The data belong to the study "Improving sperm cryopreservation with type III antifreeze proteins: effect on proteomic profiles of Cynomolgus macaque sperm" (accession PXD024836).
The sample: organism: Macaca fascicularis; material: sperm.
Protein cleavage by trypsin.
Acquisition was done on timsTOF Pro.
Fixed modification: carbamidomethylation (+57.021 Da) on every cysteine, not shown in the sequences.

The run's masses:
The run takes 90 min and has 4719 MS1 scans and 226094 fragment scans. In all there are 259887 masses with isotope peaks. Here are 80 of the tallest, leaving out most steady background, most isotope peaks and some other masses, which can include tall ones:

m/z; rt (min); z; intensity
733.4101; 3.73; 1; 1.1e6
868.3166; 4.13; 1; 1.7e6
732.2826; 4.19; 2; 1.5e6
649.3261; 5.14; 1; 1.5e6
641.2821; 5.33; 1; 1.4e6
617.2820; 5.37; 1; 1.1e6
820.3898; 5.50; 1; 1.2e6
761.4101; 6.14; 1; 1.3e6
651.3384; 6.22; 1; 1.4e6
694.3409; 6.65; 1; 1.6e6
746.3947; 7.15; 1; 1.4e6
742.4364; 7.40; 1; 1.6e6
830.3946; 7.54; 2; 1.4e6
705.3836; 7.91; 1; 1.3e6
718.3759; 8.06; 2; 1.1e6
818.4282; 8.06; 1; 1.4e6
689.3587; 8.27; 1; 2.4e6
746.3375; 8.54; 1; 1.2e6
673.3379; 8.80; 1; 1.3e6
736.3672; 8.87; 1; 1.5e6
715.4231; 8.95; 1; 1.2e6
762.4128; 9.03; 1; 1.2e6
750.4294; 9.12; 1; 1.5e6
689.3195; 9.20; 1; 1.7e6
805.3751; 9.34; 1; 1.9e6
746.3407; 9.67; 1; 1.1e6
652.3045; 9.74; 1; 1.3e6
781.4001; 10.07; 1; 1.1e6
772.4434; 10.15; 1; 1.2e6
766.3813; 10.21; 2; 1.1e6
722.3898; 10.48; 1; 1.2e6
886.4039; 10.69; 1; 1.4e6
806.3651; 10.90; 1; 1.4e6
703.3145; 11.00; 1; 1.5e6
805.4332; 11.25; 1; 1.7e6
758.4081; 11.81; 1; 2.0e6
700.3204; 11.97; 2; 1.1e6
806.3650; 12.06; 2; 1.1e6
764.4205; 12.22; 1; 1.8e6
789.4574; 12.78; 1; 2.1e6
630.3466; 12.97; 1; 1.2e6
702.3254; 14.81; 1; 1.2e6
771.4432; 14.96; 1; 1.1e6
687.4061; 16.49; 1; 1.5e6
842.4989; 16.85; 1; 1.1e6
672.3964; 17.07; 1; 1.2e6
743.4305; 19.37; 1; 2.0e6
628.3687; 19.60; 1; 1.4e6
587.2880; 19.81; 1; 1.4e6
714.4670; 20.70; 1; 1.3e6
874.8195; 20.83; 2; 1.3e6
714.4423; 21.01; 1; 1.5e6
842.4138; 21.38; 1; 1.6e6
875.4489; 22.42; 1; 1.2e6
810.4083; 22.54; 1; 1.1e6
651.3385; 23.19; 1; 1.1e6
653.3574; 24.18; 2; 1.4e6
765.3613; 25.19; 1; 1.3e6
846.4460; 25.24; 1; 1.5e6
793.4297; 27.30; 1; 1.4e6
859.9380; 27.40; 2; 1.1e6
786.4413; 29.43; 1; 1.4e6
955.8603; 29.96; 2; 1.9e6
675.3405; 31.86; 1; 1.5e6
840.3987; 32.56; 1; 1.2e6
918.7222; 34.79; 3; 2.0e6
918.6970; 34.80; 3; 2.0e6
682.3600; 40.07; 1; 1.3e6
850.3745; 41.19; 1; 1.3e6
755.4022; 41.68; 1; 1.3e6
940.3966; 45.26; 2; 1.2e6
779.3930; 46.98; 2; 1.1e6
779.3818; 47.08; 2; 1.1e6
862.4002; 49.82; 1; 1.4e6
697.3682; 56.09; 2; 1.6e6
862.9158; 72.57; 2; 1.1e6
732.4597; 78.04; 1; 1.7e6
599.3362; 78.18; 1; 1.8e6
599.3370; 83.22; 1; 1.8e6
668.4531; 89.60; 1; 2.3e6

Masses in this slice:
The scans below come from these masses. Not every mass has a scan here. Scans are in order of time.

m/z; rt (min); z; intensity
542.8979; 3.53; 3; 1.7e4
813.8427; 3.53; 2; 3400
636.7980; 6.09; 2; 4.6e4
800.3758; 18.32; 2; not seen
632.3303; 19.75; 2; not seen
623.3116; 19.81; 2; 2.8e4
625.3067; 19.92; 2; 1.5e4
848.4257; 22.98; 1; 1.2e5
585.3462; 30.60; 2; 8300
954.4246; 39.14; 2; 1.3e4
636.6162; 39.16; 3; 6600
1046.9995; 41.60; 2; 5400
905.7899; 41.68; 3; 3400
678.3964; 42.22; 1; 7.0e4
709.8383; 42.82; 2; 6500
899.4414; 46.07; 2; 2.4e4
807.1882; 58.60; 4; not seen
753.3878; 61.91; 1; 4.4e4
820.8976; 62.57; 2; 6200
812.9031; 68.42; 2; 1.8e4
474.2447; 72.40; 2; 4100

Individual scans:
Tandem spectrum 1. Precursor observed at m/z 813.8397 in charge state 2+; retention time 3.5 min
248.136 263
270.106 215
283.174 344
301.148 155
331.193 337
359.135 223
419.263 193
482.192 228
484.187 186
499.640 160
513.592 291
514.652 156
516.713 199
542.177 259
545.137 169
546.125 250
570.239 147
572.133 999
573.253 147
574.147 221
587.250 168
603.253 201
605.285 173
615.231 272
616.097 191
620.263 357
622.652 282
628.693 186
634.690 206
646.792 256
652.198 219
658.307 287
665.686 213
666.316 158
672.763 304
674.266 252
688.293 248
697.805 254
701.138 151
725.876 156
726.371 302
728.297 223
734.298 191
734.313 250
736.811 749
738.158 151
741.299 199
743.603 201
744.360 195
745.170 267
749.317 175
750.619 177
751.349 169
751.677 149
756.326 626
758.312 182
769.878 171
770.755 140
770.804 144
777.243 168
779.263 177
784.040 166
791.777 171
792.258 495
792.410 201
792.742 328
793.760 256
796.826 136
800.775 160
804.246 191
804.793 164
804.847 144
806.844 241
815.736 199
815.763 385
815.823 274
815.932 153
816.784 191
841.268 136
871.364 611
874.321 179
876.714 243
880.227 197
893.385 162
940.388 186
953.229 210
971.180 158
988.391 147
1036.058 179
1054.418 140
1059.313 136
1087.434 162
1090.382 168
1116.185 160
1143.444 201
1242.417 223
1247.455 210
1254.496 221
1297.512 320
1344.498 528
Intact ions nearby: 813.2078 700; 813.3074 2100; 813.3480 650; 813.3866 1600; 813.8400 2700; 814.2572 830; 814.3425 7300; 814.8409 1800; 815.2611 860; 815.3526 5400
Annotation:
331.193,y3
620.263,y5
734.313,y6
871.364,y7
1087.434,y9
1247.455,y10
672.763,y11²⁺
736.811,y12²⁺
283.174,b3
756.326,b7
893.385,b8
615.231,y10-H2O²⁺
728.297,y12-NH3²⁺
804.847,prec-H2O²⁺
359.135,int. PCT
Best hit: GPKPCTDHNCEPSK - 99%

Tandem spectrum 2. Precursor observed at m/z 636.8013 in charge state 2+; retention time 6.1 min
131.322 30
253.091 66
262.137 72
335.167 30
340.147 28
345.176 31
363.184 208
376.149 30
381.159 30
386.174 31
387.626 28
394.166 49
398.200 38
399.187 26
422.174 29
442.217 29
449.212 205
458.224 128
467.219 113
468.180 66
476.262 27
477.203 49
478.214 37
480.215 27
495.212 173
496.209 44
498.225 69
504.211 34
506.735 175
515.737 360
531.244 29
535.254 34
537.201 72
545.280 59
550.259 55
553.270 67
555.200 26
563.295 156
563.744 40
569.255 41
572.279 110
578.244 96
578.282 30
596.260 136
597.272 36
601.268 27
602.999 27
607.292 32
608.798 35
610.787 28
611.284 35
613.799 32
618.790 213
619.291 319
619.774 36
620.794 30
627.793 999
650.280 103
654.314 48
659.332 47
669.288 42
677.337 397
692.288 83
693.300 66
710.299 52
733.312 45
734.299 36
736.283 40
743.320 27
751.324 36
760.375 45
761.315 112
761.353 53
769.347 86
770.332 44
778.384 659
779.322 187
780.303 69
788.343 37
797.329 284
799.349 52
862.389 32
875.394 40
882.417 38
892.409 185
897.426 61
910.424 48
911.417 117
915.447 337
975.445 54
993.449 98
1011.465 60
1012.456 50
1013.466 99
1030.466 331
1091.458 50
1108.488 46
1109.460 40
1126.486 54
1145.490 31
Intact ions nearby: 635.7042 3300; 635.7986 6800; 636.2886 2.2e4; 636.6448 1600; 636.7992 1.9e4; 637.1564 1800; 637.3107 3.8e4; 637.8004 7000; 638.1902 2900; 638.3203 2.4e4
Annotation:
262.137,y2
363.184,y3
476.262,y4
563.295,y5
677.337,y6
778.384,y7
915.447,y8
458.224,y8²⁺
1030.466,y9
515.737,y9²⁺
572.279,y10²⁺
495.212,b4
596.260,b5
710.299,b6
797.329,b7
910.424,b8
1011.465,b9
1126.486,b10
563.744,b10²⁺
345.176,y3-H2O
545.280,y5-H2O
659.332,y6-H2O
760.375,y7-H2O
761.353,y7-NH3
897.426,y8-H2O
1012.456,y9-H2O
506.735,y9-H2O²⁺
340.147,b3-H2O
477.203,b4-H2O
578.244,b5-H2O
692.288,b6-H2O
779.322,b7-H2O
780.303,b7-NH3
892.409,b8-H2O
993.449,b9-H2O
1108.488,b10-H2O
1109.460,b10-NH3
467.219,a4
882.417,a8
627.793,prec-H2O²⁺
253.091,int. DH
468.180,int. DHTN
Best hit: EIDHTNSLTDK - 99%

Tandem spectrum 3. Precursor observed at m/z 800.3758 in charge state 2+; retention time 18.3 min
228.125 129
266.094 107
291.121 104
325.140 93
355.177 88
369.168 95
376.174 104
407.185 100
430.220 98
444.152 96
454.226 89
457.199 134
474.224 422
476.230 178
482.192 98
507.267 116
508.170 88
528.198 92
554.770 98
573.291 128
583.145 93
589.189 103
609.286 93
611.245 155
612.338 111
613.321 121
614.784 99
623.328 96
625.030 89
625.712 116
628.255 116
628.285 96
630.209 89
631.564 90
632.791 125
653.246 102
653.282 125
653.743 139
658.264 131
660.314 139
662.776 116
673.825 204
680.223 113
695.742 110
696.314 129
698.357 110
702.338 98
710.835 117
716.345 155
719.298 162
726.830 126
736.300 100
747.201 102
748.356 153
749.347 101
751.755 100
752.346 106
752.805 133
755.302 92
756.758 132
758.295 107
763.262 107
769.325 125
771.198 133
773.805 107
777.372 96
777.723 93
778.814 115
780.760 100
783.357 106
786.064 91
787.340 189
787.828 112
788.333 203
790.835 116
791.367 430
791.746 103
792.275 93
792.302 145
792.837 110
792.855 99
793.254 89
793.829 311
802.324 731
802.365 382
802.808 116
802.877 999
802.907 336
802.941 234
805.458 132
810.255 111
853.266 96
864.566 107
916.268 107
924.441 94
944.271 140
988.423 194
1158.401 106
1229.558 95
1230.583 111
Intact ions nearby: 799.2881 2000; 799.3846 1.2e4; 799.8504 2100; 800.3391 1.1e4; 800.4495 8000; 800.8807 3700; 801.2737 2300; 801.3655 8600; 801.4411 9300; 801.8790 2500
Annotation:
474.224,y4
573.291,y5
988.423,y10
1229.558,y12
457.199,y4-NH3
787.340,y8-NH3
791.367,prec-H2O²⁺
Best hit: SPSVQIDS[Dehydrated]GSSVPSDR - 15%; SPSVQID[Dehydrated]SGSSVPSDR - 10%; SPSVQIDSGS[Dehydrated]SVPSDR - 10%; anything else - 65%

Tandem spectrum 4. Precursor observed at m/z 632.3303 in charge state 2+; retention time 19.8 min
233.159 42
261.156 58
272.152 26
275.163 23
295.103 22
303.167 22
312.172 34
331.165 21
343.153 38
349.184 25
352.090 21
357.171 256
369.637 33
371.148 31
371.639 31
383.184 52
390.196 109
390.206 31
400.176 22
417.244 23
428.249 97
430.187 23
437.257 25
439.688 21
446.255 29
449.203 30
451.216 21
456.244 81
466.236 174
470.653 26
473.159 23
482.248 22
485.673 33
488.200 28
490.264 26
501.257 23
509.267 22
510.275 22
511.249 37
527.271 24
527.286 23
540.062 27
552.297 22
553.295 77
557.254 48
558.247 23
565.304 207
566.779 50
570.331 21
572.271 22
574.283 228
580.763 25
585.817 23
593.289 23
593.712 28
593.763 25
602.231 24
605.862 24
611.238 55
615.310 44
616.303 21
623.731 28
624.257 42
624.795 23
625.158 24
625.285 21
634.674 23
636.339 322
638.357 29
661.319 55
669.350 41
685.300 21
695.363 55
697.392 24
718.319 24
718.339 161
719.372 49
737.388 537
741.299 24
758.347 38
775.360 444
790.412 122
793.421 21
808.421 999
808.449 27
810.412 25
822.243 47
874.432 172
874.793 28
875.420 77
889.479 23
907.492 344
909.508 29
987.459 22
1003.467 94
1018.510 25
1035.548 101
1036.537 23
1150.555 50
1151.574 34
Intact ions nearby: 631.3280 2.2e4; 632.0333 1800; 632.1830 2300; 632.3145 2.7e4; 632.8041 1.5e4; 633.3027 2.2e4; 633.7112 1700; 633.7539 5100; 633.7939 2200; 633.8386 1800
Annotation:
466.236,y3
565.304,y4
636.339,y5
737.388,y6
808.421,y7
907.492,y8
1035.548,y9
357.171,b3
456.244,b4
527.271,b5
719.372,y6-H2O
790.412,y7-H2O
889.479,y8-H2O
1018.510,y9-NH3
566.779,y10-H2O²⁺
509.267,b5-H2O
428.249,a4
Best hit: LDQVATAVYQR - 99%
Apparently also in the isolation window: LFEVGGSPSNTR, charge 2, m/z 632.31; its peaks: b2 261.156, b3 390.196, y3 390.206, y6 661.319, y7 718.339, y8 775.360, y9 874.432, y10 1003.467

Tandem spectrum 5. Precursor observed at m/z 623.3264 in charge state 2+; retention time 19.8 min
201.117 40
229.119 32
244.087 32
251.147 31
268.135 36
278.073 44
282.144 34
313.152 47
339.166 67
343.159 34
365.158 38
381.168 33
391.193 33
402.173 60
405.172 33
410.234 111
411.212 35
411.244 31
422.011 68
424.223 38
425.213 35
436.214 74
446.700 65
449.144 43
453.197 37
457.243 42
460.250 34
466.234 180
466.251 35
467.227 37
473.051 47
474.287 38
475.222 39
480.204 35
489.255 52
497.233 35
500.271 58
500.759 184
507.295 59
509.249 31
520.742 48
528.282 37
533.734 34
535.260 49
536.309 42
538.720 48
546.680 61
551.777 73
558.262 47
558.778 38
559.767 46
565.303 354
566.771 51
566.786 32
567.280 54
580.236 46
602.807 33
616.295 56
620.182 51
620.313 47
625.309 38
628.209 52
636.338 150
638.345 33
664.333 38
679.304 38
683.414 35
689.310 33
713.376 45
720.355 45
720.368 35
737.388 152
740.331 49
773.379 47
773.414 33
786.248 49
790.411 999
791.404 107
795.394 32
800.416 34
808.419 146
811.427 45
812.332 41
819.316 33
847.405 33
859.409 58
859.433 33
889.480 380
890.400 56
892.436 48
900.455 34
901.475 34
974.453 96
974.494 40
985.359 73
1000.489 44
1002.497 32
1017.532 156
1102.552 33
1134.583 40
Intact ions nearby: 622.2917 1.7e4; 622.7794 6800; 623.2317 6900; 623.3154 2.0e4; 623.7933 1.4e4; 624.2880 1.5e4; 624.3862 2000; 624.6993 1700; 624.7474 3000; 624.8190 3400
Annotation: nothing assigned
Best hit: no peptide assigned

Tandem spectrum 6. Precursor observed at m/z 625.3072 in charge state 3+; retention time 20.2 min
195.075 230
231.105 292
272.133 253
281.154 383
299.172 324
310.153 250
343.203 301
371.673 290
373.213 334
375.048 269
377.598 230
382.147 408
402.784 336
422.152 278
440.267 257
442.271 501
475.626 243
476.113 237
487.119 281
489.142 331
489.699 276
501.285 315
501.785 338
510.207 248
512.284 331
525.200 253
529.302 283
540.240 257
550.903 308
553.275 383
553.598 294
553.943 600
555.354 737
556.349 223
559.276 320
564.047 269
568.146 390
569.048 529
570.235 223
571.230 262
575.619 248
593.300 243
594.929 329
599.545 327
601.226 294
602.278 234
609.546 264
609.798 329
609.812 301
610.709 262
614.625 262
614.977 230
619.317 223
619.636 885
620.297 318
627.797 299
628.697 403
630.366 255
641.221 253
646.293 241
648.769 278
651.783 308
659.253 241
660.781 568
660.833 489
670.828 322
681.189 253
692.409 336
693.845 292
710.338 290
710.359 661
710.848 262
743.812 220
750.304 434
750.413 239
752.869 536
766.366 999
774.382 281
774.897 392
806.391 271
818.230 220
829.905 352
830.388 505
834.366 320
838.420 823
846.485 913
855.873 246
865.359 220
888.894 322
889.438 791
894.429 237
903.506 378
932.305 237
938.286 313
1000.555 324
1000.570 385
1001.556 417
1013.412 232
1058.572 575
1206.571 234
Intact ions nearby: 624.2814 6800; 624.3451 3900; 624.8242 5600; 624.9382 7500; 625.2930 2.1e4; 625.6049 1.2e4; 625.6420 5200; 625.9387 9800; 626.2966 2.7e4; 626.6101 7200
Annotation:
343.203,y3
442.271,y4
555.354,y5
692.409,y6
846.485,y8
903.506,y9
1000.570,y10
529.302,y11²⁺
710.359,y14²⁺
774.382,y15²⁺
838.420,y16²⁺
559.276,y16³⁺
766.366,b15²⁺
829.905,y16-NH3²⁺
651.783,b13-NH3²⁺
806.391,b16-NH3²⁺
299.172,a3
619.317,prec-H2O³⁺
619.636,prec-NH3³⁺
Best hit: PTQQTTCGPGPGHLVPAR - 99%

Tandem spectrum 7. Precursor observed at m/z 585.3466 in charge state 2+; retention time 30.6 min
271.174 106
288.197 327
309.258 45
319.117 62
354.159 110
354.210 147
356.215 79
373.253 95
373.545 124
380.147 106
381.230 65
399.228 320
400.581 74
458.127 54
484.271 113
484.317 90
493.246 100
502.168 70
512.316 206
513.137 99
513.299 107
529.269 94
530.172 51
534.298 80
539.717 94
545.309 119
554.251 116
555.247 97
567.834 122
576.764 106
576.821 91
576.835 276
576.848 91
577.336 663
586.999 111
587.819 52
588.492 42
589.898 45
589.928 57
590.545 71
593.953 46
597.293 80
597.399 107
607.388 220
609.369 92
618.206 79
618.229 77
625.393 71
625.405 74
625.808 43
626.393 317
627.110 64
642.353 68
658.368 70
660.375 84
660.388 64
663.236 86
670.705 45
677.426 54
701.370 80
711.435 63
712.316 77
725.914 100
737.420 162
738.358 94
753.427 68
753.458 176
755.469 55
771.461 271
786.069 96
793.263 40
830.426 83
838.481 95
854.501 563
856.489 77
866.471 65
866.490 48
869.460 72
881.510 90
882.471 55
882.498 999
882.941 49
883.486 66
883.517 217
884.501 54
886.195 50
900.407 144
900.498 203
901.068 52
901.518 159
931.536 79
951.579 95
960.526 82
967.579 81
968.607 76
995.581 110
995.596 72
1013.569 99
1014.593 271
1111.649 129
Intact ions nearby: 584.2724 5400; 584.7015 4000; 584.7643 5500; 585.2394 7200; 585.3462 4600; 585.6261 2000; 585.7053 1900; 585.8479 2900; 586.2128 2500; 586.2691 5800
Annotation:
288.197,y2
545.309,y4
771.461,y6
900.498,y7
399.228,b3
512.316,b4
625.405,b5
753.458,b6
882.498,b7
995.596,b8
271.174,y2-NH3
883.486,y7-NH3
381.230,b3-H2O
607.388,b5-H2O
854.501,a7
576.835,prec-NH3²⁺
356.215,int. LEL
484.271,int. ELIQ
Best hit: RLELIQELR - 98%

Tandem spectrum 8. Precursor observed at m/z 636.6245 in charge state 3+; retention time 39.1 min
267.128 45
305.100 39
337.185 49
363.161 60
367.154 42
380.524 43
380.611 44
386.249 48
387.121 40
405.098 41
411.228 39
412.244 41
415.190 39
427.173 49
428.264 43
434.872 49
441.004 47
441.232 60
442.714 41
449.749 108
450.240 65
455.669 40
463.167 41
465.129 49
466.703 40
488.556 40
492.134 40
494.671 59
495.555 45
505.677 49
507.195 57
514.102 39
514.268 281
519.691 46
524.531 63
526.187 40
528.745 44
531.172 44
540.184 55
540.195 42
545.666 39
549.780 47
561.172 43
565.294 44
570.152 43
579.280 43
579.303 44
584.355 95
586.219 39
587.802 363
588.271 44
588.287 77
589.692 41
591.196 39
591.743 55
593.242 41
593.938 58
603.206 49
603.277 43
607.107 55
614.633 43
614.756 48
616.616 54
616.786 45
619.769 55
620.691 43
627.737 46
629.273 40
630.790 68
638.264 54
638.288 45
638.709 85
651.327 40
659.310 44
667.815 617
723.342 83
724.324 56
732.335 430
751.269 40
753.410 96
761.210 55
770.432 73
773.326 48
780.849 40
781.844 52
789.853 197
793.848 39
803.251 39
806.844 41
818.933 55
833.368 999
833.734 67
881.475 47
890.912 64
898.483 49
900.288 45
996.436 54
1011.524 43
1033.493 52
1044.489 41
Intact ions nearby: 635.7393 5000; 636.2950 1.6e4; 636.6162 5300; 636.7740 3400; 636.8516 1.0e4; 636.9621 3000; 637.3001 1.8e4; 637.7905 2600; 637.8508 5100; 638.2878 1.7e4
Annotation:
428.264,y3
584.355,y5
770.432,y6
898.483,y7
449.749,y7²⁺
514.268,y8²⁺
587.802,y9²⁺
667.815,y10²⁺
732.335,y11²⁺
789.853,y12²⁺
833.368,y13²⁺
753.410,y6-NH3
441.232,y7-NH3²⁺
780.849,y12-H2O²⁺
427.173,b4-H2O
492.134,int. SDEC
Best hit: ELSDECFEQWGVRPR - 99%

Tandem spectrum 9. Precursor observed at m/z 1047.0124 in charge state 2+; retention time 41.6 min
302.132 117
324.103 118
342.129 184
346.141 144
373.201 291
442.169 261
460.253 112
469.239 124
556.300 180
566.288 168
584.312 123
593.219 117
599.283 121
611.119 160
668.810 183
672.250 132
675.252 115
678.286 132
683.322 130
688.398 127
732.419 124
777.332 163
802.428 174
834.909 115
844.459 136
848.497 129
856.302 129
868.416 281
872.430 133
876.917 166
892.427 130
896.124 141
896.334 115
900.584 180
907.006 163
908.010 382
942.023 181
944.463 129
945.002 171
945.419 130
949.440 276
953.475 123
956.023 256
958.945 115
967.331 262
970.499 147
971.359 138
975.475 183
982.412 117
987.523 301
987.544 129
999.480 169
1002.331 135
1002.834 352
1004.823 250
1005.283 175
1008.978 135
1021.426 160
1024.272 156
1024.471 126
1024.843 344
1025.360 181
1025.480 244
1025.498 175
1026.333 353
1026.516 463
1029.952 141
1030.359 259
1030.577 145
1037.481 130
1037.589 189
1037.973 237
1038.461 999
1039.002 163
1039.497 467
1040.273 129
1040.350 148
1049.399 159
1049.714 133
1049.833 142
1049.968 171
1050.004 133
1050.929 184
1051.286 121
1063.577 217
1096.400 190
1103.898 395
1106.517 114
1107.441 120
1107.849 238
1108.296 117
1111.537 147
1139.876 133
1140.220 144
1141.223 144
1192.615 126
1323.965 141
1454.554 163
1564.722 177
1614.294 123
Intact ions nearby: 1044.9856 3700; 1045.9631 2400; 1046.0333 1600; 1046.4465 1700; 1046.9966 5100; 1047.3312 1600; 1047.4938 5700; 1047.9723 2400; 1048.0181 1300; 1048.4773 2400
Annotation: nothing assigned
Best hit: unknown

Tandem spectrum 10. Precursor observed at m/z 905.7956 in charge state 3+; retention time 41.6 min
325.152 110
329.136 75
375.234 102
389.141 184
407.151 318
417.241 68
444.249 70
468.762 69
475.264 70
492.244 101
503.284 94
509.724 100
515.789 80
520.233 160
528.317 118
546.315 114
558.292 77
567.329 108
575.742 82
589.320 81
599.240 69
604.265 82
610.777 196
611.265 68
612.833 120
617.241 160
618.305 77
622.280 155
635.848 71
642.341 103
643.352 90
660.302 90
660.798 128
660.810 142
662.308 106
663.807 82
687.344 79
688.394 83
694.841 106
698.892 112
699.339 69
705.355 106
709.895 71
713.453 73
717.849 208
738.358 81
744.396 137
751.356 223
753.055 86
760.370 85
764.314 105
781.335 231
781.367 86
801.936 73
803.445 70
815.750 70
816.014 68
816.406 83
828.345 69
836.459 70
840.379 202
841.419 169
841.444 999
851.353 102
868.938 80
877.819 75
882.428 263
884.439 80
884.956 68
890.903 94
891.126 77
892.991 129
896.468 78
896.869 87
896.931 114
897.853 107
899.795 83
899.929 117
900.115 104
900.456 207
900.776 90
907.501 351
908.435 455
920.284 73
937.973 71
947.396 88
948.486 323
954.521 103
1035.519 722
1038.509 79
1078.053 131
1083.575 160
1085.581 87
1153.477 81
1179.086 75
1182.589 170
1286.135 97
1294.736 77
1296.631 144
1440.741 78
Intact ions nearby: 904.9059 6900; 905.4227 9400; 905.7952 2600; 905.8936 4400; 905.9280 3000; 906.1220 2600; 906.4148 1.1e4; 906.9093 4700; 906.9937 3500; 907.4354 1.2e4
Annotation:
528.317,y4
643.352,y5
744.396,y6
841.444,y7
954.521,y8
1083.575,y9
642.341,y11²⁺
698.892,y12²⁺
1078.053,y19²⁺
1179.086,y21²⁺
618.305,b7
610.777,b12²⁺
660.302,b13²⁺
760.370,b15²⁺
937.973,b18²⁺
468.762,y8-H2O²⁺
520.233,b11-H2O²⁺
751.356,b15-H2O²⁺
899.795,prec-H2O³⁺
900.115,prec-NH3³⁺
660.798,b13²⁺+i
900.456,prec-NH3³⁺+i
Best hit: GTLSTTGHSTNYVLSIELPTDRPQK - 99%

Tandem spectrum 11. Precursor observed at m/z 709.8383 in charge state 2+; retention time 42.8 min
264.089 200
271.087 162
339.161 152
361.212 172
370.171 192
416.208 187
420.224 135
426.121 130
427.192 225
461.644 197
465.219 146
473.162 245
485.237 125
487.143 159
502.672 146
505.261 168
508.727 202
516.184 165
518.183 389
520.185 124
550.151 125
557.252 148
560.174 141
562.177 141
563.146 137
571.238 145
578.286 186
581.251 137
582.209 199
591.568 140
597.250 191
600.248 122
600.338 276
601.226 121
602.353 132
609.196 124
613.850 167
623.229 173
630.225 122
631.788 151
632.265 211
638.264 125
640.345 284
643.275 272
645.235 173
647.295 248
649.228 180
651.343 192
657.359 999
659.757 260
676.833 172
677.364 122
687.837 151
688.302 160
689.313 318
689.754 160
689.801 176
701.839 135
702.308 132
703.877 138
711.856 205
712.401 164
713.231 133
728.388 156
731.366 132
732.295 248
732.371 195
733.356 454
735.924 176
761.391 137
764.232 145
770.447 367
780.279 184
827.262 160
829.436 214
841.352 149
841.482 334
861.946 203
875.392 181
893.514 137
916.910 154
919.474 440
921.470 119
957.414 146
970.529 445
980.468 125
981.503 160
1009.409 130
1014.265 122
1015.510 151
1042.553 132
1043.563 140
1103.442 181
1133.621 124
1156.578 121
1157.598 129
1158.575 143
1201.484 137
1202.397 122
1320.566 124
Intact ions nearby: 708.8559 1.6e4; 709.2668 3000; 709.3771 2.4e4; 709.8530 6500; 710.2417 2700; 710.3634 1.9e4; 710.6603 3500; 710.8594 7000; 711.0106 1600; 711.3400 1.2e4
Annotation:
361.212,y3
600.338,y6
657.359,y7
770.447,y8
841.482,y9
970.529,y10
1156.578,y12
649.228,b6
640.345,y7-NH3
560.174,b5-H2O
Best hit: MMADEALGS[Dehydrated]GLVSR - 30%; MMADEALGSGLVS[Dehydrated]R - 10%; anything else - 60%

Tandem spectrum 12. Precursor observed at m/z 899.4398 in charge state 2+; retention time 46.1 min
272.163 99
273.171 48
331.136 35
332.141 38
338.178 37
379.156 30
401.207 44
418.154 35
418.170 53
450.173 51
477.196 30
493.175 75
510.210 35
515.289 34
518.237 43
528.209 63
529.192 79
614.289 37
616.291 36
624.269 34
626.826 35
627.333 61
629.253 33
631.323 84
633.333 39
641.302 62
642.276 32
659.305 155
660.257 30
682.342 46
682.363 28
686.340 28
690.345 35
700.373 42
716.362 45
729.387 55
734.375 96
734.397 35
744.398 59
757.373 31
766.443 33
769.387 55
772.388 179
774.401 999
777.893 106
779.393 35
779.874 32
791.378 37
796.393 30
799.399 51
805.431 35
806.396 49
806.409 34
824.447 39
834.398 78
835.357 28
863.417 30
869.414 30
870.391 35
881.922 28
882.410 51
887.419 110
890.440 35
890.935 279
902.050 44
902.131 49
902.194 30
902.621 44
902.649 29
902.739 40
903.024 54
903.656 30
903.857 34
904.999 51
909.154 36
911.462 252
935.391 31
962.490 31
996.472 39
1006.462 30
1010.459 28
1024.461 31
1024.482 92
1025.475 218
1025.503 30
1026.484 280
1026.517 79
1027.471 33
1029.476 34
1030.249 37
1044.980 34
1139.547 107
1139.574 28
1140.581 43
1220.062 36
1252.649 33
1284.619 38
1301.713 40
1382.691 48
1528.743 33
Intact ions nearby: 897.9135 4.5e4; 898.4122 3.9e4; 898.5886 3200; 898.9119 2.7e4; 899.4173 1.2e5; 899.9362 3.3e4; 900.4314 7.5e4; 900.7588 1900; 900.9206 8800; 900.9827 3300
Annotation:
401.207,y3
774.401,y6
911.462,y7
1026.484,y8
1139.574,y9
1252.649,y10
626.826,y10²⁺
734.375,y12²⁺
777.893,y13²⁺
806.409,y14²⁺
331.136,b3
418.170,b4
659.305,b6
772.388,b7
887.419,b8
1024.482,b9
757.373,y6-NH3
682.363,y11-NH3²⁺
769.387,y13-NH3²⁺
528.209,b5-H2O
529.192,b5-NH3
641.302,b6-H2O
642.276,b6-NH3
869.414,b8-H2O
870.391,b8-NH3
1006.462,b9-H2O
690.345,b12-H2O²⁺
744.398,a7
996.472,a9
890.440,prec-H2O²⁺
890.935,prec-NH3²⁺
Best hit: WGSSQLIDHPYLEPR - 99%

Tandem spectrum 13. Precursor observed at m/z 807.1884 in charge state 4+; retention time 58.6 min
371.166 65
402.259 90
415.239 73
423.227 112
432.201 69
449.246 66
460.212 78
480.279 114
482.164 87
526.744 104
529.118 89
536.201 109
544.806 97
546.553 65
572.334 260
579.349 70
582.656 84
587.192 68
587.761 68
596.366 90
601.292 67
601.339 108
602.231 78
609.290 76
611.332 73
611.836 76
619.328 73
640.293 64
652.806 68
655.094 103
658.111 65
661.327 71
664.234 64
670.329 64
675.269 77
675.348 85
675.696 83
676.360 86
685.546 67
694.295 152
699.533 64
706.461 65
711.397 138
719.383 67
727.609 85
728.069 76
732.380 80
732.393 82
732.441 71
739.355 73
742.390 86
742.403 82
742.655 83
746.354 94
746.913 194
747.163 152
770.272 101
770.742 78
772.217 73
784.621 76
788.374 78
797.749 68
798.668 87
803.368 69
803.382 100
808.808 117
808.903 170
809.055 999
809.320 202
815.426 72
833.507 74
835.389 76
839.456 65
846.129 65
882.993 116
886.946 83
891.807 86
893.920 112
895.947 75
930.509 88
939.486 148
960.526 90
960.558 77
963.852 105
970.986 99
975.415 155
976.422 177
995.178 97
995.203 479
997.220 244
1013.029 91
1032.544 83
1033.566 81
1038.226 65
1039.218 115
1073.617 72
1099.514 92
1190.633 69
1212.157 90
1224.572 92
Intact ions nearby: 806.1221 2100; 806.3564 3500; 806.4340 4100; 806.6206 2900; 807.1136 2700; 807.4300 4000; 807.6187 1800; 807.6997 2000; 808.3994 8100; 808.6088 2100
Annotation:
572.334,y6
415.239,y8²⁺
930.509,y9
711.397,y14²⁺
939.486,y18²⁺
1013.029,y19²⁺
675.696,y19³⁺
995.203,y28³⁺
1038.226,y29³⁺
1073.617,b10
601.339,b11²⁺
732.393,b13²⁺
423.227,b4-H2O
1190.633,b22-NH3²⁺
Best hit: LEPTLHLLGVQFDQNVAHGIITEKPGVATK - 90%

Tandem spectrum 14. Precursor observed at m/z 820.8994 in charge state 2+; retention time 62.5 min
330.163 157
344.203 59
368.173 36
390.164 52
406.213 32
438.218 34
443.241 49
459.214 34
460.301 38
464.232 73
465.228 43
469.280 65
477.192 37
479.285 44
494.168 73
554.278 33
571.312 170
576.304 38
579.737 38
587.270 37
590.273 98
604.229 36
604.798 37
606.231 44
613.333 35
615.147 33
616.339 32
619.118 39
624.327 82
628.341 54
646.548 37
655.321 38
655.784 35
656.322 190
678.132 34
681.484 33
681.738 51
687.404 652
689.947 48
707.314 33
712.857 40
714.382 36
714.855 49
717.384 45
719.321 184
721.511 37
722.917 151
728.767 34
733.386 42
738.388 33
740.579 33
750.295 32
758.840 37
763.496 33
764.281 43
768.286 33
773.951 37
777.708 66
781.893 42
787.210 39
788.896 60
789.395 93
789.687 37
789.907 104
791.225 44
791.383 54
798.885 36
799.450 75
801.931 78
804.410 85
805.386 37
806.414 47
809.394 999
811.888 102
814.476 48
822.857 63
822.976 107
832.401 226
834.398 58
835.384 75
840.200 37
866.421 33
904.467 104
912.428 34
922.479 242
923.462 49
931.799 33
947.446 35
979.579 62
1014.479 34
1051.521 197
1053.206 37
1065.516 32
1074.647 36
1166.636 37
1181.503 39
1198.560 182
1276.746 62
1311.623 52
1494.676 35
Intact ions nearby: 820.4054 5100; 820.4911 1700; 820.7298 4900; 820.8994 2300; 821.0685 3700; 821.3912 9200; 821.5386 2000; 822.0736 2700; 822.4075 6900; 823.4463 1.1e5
Annotation:
464.232,y4
809.394,y7
922.479,y8
1051.521,y9
1198.560,y10
1311.623,y11
656.322,y11²⁺
712.857,y12²⁺
330.163,b3
443.241,b4
590.273,b5
719.321,b6
832.401,b7
1494.676,b13
791.383,y7-H2O
904.467,y8-H2O
624.327,y11-CH4SO²⁺
655.321,b6-CH4SO
804.410,a7
788.896,prec-CH4SO²⁺
811.888,prec-H2O²⁺
390.164,int. LM[Oxidation]E
789.395,prec-CH4SO²⁺+i
Best hit: TDILM[Oxidation]ELPTFTESK - 99%

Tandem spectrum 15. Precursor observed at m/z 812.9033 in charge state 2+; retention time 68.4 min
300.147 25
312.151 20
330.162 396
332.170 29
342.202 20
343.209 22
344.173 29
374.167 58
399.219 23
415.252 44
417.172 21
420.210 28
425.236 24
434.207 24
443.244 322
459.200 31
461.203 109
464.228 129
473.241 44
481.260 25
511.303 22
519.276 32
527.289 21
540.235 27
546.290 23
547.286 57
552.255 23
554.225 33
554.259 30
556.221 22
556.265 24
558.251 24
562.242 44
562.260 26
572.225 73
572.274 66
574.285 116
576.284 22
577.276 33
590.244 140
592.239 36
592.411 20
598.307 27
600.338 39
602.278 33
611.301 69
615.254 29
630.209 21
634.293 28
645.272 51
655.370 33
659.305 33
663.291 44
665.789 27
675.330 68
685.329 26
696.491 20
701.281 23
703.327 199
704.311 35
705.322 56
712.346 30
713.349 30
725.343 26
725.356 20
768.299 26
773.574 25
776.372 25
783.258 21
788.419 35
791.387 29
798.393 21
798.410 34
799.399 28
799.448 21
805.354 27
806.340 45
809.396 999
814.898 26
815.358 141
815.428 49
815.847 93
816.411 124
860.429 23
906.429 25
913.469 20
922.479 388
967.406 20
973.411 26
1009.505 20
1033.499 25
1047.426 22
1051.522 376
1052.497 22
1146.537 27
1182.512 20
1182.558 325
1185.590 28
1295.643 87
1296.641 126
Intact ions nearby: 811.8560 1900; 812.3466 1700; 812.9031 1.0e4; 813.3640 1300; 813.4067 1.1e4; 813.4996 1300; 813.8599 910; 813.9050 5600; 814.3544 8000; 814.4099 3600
Against scan 14, the neutral mass is about 15.99 Da lighter. Recurring here: scan 14's b3, b4, y4, y7, y8 and y9. Moved by the same mass: scan 14's b5 to 574.285, b6 to 703.327, b7 to 816.411, y10 to 1182.558, y11 to 1295.643.
Annotation:
464.228,y4
611.301,y5
712.346,y6
809.396,y7
922.479,y8
1051.522,y9
1182.558,y10
1295.643,y11
330.162,b3
443.244,b4
574.285,b5
703.327,b6
816.411,b7
913.469,b8
791.387,y7-H2O
312.151,b3-H2O
425.236,b4-H2O
798.393,b7-H2O
415.252,a4
546.290,a5
675.330,a6
788.419,a7
473.241,int. DILM
663.291,int. PTFTES
1296.641,y11+i
Best hit: TDILMELPTFTESK - 99%

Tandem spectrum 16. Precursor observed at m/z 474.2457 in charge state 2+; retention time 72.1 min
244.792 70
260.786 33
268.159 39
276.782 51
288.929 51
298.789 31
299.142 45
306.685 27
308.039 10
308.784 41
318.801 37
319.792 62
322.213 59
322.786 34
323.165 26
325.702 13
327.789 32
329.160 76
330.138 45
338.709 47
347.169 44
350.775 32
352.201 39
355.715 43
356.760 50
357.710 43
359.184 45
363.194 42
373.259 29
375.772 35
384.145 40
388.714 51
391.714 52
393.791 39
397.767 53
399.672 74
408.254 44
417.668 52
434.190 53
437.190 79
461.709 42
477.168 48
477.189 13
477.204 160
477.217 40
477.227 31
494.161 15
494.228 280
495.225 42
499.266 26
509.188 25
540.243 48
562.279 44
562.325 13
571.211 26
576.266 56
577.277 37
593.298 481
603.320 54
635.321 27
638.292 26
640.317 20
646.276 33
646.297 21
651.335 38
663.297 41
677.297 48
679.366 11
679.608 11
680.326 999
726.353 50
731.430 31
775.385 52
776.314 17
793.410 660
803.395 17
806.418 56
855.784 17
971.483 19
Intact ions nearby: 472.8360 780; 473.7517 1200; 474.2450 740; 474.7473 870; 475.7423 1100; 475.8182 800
Annotation:
494.228,y4
593.298,y5
680.326,y6
793.410,y7
268.159,b3
330.138,y3-NH3
477.204,y4-NH3
576.266,y5-NH3
663.297,y6-NH3
Best hit: GPLSVFGDR - 99%

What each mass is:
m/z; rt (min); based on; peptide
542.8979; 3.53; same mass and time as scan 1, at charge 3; GPKPCTDHNCEPSK
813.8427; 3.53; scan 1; GPKPCTDHNCEPSK
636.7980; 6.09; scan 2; EIDHTNSLTDK
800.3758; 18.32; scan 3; SPSVQIDS[Dehydrated]GSSVPSDR (only a guess)
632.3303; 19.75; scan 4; LDQVATAVYQR
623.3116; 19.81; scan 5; unassigned
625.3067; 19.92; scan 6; PTQQTTCGPGPGHLVPAR
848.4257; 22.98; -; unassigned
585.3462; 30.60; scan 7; RLELIQELR
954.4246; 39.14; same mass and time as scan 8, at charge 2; ELSDECFEQWGVRPR
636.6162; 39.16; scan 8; ELSDECFEQWGVRPR
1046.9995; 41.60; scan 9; unassigned
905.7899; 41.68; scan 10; GTLSTTGHSTNYVLSIELPTDRPQK
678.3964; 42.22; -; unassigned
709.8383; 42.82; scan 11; MMADEALGS[Dehydrated]GLVSR (only a guess)
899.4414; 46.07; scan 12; WGSSQLIDHPYLEPR
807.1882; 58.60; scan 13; LEPTLHLLGVQFDQNVAHGIITEKPGVATK
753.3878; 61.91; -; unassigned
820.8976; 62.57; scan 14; TDILM[Oxidation]ELPTFTESK
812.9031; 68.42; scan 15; TDILMELPTFTESK
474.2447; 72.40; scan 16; GPLSVFGDR